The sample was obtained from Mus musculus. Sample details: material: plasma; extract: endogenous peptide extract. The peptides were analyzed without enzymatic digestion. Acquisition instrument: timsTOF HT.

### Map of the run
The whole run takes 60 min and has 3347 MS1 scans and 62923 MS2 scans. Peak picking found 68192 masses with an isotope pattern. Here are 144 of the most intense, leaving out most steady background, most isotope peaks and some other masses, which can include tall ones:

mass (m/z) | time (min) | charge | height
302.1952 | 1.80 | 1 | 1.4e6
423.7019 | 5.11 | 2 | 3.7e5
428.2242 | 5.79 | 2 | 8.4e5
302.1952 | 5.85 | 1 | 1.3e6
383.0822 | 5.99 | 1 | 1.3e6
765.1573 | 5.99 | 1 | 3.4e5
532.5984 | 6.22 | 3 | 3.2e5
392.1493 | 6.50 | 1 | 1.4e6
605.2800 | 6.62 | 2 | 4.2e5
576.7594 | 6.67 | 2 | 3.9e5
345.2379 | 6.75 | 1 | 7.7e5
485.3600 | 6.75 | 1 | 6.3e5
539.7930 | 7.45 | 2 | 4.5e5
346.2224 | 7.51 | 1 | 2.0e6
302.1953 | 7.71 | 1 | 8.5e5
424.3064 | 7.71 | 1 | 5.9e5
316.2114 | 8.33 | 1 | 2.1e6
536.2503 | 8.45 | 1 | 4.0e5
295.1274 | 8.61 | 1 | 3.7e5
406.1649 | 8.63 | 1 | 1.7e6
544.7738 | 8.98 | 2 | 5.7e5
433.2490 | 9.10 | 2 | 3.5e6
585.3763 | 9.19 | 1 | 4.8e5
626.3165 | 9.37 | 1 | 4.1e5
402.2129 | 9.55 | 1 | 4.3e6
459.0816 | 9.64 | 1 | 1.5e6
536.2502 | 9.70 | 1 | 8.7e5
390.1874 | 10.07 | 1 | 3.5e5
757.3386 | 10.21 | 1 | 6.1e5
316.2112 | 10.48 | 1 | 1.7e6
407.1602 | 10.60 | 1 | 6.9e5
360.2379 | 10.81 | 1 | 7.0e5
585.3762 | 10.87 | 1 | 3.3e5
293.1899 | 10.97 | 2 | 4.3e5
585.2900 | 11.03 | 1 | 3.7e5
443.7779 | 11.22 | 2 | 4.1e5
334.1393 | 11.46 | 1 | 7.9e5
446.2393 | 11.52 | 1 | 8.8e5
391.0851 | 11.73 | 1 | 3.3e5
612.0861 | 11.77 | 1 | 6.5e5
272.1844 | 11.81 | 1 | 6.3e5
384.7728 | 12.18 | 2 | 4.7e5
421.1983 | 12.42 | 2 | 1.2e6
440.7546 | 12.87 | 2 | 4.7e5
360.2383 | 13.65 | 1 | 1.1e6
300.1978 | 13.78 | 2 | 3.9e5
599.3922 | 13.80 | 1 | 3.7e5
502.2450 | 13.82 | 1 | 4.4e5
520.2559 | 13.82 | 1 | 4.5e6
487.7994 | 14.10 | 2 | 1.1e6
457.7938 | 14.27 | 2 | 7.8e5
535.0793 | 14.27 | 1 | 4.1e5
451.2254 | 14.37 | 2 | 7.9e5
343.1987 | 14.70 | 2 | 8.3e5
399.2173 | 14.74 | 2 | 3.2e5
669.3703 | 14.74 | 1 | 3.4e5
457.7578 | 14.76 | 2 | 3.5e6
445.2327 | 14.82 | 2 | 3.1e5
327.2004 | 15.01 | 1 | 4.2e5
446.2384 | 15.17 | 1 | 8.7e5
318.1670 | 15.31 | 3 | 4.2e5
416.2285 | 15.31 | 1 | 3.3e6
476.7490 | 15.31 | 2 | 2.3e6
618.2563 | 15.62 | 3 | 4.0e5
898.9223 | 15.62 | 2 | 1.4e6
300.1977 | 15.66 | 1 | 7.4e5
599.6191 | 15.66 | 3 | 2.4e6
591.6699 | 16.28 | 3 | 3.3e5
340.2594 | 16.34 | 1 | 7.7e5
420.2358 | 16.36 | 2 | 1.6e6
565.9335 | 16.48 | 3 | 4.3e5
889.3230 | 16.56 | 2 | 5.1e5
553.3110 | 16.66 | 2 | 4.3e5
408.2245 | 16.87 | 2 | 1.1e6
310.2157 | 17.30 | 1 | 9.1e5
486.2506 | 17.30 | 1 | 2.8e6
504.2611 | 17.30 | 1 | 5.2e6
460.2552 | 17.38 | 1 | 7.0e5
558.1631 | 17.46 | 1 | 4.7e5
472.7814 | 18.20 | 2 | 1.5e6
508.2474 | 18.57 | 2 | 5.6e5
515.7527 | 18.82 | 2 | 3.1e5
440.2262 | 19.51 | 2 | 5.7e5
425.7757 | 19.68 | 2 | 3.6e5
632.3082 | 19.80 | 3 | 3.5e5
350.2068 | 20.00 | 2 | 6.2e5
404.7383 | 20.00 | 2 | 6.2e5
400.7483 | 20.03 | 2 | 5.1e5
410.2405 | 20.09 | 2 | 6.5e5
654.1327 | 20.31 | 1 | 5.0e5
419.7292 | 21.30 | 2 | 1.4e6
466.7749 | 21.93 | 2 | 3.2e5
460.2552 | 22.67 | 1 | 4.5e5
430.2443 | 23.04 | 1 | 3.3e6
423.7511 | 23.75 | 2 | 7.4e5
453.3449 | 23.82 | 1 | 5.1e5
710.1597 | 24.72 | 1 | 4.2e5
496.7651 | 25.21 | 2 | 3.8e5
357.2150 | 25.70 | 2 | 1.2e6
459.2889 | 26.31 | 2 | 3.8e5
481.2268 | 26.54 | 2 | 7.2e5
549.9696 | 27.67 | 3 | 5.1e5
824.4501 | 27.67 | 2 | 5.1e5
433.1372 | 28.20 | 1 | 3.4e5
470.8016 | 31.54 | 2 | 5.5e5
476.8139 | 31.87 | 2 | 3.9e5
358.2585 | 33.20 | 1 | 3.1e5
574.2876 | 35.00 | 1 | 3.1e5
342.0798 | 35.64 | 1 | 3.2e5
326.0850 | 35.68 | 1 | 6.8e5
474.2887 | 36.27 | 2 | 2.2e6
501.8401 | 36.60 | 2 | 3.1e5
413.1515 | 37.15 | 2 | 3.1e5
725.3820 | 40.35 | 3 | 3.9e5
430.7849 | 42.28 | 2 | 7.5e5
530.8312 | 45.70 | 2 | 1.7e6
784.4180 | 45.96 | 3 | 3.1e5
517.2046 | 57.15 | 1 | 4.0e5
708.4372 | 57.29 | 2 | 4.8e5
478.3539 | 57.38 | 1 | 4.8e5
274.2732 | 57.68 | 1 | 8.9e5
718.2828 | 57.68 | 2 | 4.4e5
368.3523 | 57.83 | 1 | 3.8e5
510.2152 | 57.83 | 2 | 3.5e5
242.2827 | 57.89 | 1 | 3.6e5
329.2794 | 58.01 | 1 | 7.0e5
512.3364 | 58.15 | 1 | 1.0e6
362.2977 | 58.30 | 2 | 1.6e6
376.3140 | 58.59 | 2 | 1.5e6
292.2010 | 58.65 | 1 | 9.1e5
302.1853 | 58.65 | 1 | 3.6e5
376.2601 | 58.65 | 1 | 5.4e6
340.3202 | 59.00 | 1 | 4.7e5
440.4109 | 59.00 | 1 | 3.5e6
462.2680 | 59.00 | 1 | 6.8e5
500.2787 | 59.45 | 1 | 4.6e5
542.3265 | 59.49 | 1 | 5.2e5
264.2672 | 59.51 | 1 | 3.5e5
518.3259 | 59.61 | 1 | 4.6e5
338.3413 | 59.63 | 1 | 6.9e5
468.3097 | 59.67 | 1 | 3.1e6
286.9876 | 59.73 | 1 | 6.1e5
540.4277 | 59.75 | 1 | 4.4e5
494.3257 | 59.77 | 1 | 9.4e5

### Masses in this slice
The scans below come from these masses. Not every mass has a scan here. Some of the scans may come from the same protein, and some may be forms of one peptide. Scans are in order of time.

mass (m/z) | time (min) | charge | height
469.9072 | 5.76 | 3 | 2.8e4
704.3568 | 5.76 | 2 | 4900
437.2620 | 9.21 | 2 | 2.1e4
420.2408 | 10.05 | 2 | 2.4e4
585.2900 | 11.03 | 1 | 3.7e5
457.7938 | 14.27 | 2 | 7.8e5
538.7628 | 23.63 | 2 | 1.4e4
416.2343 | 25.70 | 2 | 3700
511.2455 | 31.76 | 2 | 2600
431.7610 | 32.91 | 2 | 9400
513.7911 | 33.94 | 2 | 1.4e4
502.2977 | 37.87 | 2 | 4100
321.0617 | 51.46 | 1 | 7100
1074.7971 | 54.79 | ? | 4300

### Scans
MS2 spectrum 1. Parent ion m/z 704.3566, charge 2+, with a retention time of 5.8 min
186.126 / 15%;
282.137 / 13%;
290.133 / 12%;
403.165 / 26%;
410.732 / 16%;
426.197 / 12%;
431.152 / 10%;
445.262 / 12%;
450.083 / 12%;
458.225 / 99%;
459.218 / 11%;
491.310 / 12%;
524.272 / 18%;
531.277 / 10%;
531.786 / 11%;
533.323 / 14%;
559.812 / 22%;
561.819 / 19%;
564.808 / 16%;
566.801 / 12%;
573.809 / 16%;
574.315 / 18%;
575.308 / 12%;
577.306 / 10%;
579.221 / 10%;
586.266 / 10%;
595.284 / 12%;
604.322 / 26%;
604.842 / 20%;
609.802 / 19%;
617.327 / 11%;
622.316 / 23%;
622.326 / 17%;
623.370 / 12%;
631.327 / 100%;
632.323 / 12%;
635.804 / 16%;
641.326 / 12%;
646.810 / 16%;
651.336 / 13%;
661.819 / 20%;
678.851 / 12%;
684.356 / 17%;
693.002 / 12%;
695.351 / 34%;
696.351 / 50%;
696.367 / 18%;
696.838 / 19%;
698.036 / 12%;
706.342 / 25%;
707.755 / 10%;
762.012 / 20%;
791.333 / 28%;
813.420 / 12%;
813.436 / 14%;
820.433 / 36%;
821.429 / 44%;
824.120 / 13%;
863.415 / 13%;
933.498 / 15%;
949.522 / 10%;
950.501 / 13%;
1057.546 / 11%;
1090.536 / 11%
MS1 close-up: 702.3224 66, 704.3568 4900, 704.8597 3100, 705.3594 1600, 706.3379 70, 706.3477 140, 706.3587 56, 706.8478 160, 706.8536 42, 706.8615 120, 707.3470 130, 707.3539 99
ID: EAVCGKPKHPVDQ [high, 99%]
Peak annotations:
m/z 403.17: b4
m/z 458.23: y4
m/z 491.31: internal KPKH
m/z 524.27: b10 2+
m/z 564.81: b11-H2O 2+
m/z 573.81: b11 2+
m/z 574.32: b11 2+ isotope
m/z 595.28: y5
m/z 604.32: y11 2+
m/z 622.32: b12-H2O 2+
m/z 631.33: b12 2+
m/z 695.35: precursor-H2O 2+
m/z 706.34: y6-NH3
m/z 813.44: b8
m/z 820.43: y7
m/z 950.50: b9
m/z 1090.54: y10-H2O

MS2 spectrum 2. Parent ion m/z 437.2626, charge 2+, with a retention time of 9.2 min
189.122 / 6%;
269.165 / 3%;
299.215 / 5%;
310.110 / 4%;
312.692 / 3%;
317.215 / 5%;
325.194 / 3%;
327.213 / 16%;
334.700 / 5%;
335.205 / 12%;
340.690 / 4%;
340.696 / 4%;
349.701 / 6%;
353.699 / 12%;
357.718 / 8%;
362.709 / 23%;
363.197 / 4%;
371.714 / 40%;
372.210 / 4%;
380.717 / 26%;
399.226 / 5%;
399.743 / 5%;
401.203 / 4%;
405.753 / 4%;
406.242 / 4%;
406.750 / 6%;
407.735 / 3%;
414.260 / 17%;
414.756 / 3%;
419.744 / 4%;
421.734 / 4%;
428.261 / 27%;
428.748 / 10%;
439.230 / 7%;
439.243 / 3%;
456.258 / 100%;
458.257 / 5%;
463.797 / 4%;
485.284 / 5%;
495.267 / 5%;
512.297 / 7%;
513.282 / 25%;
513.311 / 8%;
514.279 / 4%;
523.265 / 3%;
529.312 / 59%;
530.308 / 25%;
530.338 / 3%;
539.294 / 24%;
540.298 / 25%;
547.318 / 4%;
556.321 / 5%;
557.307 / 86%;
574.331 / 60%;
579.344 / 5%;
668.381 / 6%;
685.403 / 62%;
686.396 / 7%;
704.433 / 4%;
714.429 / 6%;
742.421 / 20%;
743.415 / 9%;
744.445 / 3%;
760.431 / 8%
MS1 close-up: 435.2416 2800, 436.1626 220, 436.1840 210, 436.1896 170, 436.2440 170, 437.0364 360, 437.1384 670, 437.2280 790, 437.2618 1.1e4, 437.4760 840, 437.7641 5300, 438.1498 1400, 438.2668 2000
ID: RGLETKGI [high, 99%]
Peak annotations:
m/z 189.12: y2
m/z 299.22: a3
m/z 317.22: y3
m/z 327.21: b3
m/z 362.71: b7-H2O 2+
m/z 363.20: b7-NH3 2+
m/z 371.71: b7 2+
m/z 401.20: internal GLET
m/z 428.26: precursor-H2O 2+
m/z 428.75: precursor-NH3 2+
m/z 439.23: b4-NH3
m/z 456.26: b4
m/z 529.31: a5
m/z 539.29: b5-H2O
m/z 547.32: y5
m/z 557.31: b5
m/z 668.38: b6-NH3
m/z 685.40: b6
m/z 714.43: a7
m/z 742.42: b7

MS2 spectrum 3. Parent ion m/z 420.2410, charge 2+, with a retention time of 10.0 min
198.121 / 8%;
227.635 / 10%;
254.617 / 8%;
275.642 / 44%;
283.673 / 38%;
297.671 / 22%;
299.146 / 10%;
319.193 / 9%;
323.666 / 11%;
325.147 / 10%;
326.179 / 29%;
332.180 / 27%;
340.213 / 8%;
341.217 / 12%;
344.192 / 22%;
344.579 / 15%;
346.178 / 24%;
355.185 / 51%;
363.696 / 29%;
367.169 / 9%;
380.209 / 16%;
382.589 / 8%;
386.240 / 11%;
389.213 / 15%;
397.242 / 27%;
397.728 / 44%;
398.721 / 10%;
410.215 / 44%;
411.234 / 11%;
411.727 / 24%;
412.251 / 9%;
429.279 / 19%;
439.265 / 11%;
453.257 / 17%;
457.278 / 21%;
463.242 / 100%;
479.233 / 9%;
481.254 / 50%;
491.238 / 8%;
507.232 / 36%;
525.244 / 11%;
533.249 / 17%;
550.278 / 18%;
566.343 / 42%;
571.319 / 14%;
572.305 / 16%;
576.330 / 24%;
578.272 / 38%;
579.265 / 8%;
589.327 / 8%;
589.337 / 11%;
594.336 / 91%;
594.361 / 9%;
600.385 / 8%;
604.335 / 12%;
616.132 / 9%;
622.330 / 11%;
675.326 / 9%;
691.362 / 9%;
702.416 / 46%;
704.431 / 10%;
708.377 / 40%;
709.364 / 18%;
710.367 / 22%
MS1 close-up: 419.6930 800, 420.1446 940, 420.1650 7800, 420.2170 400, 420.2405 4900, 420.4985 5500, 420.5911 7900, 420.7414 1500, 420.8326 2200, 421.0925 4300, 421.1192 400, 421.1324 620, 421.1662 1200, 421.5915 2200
ID: HGSKALNL [high, 99%]
Peak annotations:
m/z 297.67: b6 2+
m/z 341.22: y3-H2O
m/z 344.19: internal GSKA
m/z 346.18: b7-NH3 2+
m/z 410.22: b4
m/z 411.23: precursor-H2O 2+
m/z 411.73: precursor-NH3 2+
m/z 453.26: a5
m/z 463.24: b5-H2O
m/z 481.25: b5
m/z 566.34: a6
m/z 576.33: b6-H2O
m/z 594.34: b6
m/z 702.42: y7
m/z 708.38: b7

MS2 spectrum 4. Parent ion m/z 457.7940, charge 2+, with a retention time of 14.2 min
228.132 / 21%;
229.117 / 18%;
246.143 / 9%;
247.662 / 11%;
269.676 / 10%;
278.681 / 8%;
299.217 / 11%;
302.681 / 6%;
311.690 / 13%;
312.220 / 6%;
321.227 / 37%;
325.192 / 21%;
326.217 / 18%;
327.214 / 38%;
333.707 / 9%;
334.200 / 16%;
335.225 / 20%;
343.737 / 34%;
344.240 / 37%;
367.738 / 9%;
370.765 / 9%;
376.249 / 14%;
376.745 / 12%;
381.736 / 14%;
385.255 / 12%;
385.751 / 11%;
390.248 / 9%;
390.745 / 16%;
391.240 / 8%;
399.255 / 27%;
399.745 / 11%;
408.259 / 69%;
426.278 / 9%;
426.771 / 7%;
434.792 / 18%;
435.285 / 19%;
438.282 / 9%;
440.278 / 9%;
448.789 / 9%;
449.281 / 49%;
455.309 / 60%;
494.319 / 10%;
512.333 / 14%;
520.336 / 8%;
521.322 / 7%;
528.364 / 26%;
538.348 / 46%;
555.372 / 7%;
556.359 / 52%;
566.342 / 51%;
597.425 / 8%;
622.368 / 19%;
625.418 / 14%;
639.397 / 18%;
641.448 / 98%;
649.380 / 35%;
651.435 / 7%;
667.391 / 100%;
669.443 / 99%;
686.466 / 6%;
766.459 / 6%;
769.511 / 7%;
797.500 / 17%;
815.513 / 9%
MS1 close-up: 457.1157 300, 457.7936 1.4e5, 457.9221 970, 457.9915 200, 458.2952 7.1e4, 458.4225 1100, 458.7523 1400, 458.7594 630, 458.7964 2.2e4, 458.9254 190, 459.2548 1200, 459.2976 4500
ID: RGLKTLQV [high, 99%]
Peak annotations:
m/z 228.13: y2-H2O
m/z 229.12: y2-NH3
m/z 246.14: y2
m/z 269.68: b5-H2O 2+
m/z 278.68: b5 2+
m/z 299.22: a3
m/z 326.22: b6-H2O 2+
m/z 327.21: b3
m/z 335.23: b6 2+
m/z 390.25: b7-H2O 2+
m/z 390.75: b7-NH3 2+
m/z 399.26: b7 2+
m/z 438.28: b4-NH3
m/z 448.79: precursor-H2O 2+
m/z 449.28: precursor-NH3 2+
m/z 455.31: b4
m/z 528.36: a5
m/z 538.35: b5-H2O
m/z 556.36: b5
m/z 641.45: a6
m/z 651.44: b6-H2O
m/z 669.44: b6
m/z 797.50: b7

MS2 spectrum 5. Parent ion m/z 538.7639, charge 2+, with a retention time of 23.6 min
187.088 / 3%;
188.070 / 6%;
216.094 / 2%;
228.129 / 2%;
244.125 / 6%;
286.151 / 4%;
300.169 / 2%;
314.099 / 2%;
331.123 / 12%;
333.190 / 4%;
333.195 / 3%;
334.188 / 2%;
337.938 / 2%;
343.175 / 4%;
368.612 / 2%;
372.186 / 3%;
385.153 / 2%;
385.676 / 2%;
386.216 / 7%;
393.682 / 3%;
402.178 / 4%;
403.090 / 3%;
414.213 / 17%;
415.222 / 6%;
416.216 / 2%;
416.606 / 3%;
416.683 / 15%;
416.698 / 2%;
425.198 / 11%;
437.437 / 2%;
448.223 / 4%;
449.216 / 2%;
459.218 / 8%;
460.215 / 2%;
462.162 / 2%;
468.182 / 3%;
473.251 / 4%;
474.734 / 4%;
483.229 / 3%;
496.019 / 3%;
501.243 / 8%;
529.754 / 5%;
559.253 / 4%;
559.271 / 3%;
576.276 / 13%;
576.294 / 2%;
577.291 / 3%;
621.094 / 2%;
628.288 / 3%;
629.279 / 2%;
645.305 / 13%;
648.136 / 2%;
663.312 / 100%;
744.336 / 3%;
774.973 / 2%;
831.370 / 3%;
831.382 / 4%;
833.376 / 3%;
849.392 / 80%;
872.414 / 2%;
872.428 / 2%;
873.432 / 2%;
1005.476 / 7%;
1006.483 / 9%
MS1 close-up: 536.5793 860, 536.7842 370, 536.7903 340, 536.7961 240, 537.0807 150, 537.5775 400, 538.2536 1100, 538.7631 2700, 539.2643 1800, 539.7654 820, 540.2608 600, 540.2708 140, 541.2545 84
ID: AGVWSQDKW [high, 99%]
Peak annotations:
m/z 187.09: y1-H2O
m/z 331.12: internal SQD
m/z 333.19: y2
m/z 343.18: internal GVW
m/z 372.19: internal QDK
m/z 386.22: a4
m/z 402.18: internal WSQ
m/z 414.21: b4
m/z 416.68: y6-NH3 2+
m/z 425.20: y6 2+
m/z 448.22: y3
m/z 459.22: internal SQDK
m/z 473.25: a5
m/z 474.73: y7 2+
m/z 483.23: b5-H2O
m/z 501.24: b5
m/z 529.75: precursor-H2O 2+
m/z 559.25: y4-NH3
m/z 576.28: y4
m/z 645.31: y5-H2O
m/z 663.31: y5
m/z 744.34: b7
m/z 831.38: y6-H2O
m/z 849.39: y6
m/z 872.43: b8
m/z 873.43: b8 isotope
m/z 1005.48: y8

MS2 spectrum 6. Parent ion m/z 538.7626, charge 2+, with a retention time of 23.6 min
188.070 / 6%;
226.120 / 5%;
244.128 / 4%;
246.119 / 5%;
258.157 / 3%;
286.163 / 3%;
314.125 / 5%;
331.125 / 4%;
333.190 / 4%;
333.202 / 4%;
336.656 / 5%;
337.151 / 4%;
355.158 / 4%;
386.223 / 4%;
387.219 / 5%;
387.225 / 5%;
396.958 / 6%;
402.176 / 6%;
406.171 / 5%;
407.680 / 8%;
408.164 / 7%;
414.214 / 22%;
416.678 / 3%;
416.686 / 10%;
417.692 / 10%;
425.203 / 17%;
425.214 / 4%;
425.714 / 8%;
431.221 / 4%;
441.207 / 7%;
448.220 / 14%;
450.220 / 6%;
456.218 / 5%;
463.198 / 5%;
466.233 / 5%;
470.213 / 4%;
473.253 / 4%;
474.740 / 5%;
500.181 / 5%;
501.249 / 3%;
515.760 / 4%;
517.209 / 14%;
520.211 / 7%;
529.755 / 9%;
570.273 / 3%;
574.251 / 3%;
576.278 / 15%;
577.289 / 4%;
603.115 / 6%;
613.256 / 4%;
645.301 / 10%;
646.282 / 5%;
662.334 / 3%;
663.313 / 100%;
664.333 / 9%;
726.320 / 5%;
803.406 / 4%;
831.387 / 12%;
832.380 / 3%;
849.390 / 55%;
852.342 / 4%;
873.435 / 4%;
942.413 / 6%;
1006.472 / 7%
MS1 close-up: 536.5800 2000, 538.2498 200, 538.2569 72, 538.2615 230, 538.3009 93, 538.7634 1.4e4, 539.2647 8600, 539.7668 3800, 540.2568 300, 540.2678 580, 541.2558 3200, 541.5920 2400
Same precursor as scan 5 and at about the same time. Shared peaks include scan 5's b5, y2, y3, y4, y5, y6, y6 2+ and y7 2+.
ID: AGVWSQDKW [high, 99%]
Peak annotations:
m/z 244.13: internal DK
m/z 331.13: internal SQD
m/z 333.19: y2
m/z 386.22: a4
m/z 402.18: internal WSQ
m/z 414.21: b4
m/z 416.69: y6-NH3 2+
m/z 425.20: y6 2+
m/z 448.22: y3
m/z 473.25: a5
m/z 474.74: y7 2+
m/z 501.25: b5
m/z 529.76: precursor-H2O 2+
m/z 576.28: y4
m/z 645.30: y5-H2O
m/z 646.28: y5-NH3
m/z 663.31: y5
m/z 726.32: b7-H2O
m/z 831.39: y6-H2O
m/z 849.39: y6

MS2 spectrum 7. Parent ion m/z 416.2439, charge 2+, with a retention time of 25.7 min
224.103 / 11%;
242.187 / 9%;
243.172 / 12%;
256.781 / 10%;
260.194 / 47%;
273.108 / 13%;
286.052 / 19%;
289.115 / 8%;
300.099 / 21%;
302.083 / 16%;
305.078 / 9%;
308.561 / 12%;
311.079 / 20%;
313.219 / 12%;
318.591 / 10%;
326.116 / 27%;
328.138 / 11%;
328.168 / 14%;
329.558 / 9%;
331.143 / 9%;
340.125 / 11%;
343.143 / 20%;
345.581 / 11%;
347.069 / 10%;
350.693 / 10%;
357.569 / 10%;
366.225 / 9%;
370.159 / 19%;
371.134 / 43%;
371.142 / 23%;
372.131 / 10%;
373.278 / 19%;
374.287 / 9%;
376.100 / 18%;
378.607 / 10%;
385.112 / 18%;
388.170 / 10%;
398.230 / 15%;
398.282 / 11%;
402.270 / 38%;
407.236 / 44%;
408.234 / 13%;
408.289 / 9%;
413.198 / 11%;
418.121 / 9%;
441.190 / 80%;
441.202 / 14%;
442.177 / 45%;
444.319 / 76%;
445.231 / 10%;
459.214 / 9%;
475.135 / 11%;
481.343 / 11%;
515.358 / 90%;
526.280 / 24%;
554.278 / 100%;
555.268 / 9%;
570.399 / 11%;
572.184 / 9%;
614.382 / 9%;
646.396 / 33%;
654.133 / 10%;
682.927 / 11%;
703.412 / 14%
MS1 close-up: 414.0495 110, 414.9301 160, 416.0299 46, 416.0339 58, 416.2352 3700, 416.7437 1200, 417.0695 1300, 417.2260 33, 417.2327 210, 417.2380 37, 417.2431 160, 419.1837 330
ID: QGMAALKL [high, 99%]
Peak annotations:
m/z 242.19: y2-H2O
m/z 243.17: y2-NH3
m/z 260.19: y2
m/z 300.10: b3-NH3
m/z 331.14: internal GMAA
m/z 350.69: b7 2+
m/z 370.16: b4-H2O
m/z 371.14: b4-NH3
m/z 373.28: y3
m/z 388.17: b4
m/z 407.24: precursor-H2O 2+
m/z 441.19: b5-H2O
m/z 442.18: b5-NH3
m/z 444.32: y4
m/z 515.36: y5
m/z 554.28: b6-H2O
m/z 555.27: b6-NH3
m/z 646.40: y6
m/z 703.41: y7

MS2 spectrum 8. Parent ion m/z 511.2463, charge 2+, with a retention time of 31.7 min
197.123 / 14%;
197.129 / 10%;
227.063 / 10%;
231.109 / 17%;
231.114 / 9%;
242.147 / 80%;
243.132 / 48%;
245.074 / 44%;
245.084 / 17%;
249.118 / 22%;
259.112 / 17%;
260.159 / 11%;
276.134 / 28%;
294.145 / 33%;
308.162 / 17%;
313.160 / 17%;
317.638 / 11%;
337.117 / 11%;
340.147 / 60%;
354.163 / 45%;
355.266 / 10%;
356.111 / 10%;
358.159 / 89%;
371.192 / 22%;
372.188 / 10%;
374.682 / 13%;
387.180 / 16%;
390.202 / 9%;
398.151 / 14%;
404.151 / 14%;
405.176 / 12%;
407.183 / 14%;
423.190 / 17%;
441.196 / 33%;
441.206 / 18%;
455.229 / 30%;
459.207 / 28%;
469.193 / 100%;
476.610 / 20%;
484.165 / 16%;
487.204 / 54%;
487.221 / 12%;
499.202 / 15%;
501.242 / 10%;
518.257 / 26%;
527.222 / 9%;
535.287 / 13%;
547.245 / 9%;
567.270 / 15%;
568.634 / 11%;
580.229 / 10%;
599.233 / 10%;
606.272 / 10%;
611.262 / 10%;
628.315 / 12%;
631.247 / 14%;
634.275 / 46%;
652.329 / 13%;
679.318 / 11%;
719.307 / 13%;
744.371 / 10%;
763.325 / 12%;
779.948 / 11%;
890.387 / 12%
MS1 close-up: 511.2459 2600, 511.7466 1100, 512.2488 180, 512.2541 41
ID: EDLEFQQL [fairly high, 95%]
Peak annotations:
m/z 227.06: b2-H2O
m/z 242.15: y2-H2O
m/z 243.13: y2-NH3
m/z 245.07: b2
m/z 260.16: y2
m/z 340.15: b3-H2O
m/z 358.16: b3
m/z 371.19: y3-NH3
m/z 390.20: internal LEF
m/z 405.18: internal EFQ
m/z 459.21: a4
m/z 469.19: b4-H2O
m/z 487.20: b4
m/z 518.26: y4-NH3
m/z 535.29: y4
m/z 606.27: a5
m/z 634.28: b5
m/z 890.39: b7

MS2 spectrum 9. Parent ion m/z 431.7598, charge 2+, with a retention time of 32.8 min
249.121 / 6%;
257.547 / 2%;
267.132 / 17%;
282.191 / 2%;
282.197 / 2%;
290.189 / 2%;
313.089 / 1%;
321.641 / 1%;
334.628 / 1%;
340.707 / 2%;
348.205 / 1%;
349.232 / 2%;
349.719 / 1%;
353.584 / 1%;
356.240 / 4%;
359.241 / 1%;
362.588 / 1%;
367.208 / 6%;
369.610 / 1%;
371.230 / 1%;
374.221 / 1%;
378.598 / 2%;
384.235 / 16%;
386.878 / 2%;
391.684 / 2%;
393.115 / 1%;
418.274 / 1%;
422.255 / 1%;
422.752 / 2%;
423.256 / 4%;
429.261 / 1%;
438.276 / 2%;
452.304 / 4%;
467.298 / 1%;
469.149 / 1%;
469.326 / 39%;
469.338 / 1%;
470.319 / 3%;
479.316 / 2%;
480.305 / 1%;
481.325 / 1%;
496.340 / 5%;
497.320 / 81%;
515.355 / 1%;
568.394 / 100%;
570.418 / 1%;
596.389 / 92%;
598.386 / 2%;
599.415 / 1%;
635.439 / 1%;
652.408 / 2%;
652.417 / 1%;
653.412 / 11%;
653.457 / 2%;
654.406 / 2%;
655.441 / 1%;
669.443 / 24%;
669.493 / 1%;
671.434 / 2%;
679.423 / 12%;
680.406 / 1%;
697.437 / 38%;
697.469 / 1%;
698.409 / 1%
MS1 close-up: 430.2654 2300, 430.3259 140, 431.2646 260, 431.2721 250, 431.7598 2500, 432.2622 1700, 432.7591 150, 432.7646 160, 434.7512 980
ID: RGIGIVTF [high, 98%]
Peak annotations:
m/z 249.12: y2-H2O
m/z 267.13: y2
m/z 290.19: b6-NH3 2+
m/z 340.71: b7-NH3 2+
m/z 356.24: a4
m/z 367.21: b4-NH3
m/z 371.23: internal GIVT
m/z 384.24: b4
m/z 422.75: precursor-H2O 2+
m/z 469.33: a5
m/z 497.32: b5
m/z 568.39: a6
m/z 596.39: b6
m/z 669.44: a7
m/z 679.42: b7-H2O
m/z 680.41: b7-NH3
m/z 697.44: b7

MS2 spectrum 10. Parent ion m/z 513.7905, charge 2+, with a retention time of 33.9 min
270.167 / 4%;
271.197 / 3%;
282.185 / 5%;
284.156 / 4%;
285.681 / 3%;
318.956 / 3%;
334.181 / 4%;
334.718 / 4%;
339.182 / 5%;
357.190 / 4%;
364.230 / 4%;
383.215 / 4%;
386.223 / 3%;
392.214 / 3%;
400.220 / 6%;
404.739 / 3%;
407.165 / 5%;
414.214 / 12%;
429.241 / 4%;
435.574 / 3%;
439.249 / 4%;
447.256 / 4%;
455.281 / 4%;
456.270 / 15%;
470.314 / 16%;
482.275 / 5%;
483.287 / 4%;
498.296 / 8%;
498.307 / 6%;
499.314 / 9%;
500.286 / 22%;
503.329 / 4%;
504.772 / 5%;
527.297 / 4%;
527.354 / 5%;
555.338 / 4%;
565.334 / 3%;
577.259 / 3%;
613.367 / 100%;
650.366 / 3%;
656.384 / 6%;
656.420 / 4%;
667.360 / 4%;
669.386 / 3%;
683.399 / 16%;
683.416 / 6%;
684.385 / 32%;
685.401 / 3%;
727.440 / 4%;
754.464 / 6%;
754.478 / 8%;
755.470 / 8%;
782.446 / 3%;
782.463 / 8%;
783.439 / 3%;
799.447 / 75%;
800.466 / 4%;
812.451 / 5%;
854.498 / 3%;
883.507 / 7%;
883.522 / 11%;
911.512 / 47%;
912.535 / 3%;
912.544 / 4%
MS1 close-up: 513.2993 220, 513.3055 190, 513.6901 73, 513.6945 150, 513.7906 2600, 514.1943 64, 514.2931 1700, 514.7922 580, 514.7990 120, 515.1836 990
ID: GGLWLRVEP [high, 99%]
Peak annotations:
m/z 357.19: internal GLW
m/z 414.21: b4
m/z 447.26: b8-H2O 2+
m/z 456.27: internal WLR
m/z 482.28: y4-H2O
m/z 498.31: internal LRVE
m/z 500.29: y4
m/z 527.30: b5
m/z 555.34: internal WLRV
m/z 613.37: y5
m/z 683.40: b6
m/z 754.48: a7
m/z 782.46: b7
m/z 799.45: y6
m/z 883.52: a8
m/z 911.51: b8
m/z 912.54: y7

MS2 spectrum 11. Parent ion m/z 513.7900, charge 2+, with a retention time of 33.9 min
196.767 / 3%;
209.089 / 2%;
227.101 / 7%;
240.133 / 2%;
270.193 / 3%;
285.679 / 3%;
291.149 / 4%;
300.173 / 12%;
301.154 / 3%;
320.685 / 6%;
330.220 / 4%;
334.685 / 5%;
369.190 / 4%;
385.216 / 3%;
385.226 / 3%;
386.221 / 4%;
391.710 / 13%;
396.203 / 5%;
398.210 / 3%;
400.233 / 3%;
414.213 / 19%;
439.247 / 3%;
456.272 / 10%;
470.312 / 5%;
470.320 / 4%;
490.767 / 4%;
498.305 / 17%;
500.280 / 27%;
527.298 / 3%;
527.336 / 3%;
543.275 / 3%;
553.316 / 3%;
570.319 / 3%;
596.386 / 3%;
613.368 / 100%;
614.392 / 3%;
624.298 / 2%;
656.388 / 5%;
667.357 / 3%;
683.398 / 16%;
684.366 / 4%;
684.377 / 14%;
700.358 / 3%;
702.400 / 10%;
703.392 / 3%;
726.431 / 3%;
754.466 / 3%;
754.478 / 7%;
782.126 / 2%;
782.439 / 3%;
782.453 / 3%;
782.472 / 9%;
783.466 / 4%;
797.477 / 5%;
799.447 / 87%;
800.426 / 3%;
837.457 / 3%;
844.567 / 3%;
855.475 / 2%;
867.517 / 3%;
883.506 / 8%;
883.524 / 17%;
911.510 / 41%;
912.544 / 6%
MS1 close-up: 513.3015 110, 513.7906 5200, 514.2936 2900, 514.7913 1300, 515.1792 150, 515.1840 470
The same precursor as scan 10 and at about the same time. Shared peaks include that scan's b5, b6, b7, b8, y4, y5, y6 and y7.
ID: GGLWLRVEP [high, 99%]
Peak annotations:
m/z 227.10: y2-H2O
m/z 270.19: internal LR
m/z 300.17: internal LW
m/z 386.22: a4
m/z 391.71: y6-NH3 2+
m/z 396.20: b4-H2O
m/z 400.23: y6 2+
m/z 414.21: b4
m/z 456.27: internal WLR
m/z 498.31: internal LRVE
m/z 500.28: y4
m/z 527.30: b5
m/z 613.37: y5
m/z 683.40: b6
m/z 754.48: a7
m/z 782.47: b7
m/z 799.45: y6
m/z 911.51: b8
m/z 912.54: y7

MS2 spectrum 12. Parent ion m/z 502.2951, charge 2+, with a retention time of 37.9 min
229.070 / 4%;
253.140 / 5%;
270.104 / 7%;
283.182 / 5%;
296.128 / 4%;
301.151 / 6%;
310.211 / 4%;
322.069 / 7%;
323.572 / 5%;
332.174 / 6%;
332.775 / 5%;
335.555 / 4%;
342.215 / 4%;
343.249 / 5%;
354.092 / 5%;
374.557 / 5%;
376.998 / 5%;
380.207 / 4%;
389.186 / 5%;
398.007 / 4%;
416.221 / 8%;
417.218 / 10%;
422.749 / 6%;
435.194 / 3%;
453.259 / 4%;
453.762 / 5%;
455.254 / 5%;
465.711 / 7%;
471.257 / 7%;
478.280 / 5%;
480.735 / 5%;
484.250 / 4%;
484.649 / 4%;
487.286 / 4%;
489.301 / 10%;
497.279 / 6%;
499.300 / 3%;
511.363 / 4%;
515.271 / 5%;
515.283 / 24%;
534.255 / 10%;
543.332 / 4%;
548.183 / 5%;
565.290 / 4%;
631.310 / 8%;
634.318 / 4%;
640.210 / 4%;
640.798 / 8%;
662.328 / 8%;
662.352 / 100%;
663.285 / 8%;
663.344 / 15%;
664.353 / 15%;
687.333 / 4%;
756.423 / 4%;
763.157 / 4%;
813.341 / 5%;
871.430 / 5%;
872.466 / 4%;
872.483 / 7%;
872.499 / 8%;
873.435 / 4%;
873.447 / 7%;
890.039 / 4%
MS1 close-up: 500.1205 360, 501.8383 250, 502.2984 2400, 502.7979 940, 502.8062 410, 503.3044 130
ID: KGTEVFPLI [low, 45%]; KGTEVFPIL [low, 40%]; something unlisted [very low, 15%]
These differ only by I and L, which have the same mass.
Peak annotations under the best match:
m/z 380.21: b7 2+
m/z 416.22: b4
m/z 487.29: a5
m/z 489.30: y4
m/z 497.28: b5-H2O
m/z 515.28: b5
m/z 662.35: b6
m/z 872.48: b8

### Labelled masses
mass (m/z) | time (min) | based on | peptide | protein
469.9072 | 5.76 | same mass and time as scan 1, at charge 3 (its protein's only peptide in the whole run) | EAVCGKPKHPVDQ | Hp (rests on one peptide)
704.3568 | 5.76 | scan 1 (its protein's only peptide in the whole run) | EAVCGKPKHPVDQ | Hp (rests on one peptide)
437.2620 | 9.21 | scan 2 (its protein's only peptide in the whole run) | RGLETKGI | Sarnp (rests on one peptide)
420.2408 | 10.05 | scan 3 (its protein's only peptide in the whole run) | HGSKALNL | Cyfip1 (rests on one peptide)
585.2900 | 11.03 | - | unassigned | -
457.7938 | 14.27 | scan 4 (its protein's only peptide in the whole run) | RGLKTLQV | Cth (rests on one peptide)
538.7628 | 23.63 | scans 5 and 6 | AGVWSQDKW | Ythdf2 (or a close relative)
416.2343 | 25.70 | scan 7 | QGMAALKL | Ythdf2
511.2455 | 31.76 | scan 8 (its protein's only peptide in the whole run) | EDLEFQQL | Phldb1 (or a close relative) (rests on one peptide)
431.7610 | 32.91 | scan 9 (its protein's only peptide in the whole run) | RGIGIVTF | Hnrnpm (rests on one peptide)
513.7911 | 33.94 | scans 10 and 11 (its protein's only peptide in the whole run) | GGLWLRVEP | Cyp4f14 (rests on one peptide)
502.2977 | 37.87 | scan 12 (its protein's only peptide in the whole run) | KGTEVFPLI (I or L uncertain) | Cyp2s1 (or a close relative) (rests on one peptide)
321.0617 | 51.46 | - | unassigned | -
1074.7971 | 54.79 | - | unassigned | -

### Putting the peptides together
- Scans 5, 6 and 7: 2 peptides of YTH domain-containing family protein 2 (Ythdf2, Q91YT7). These scans cover residues 187-194 and 483-491 of its 579 residues. 1 of the peptides could also come from a close relative.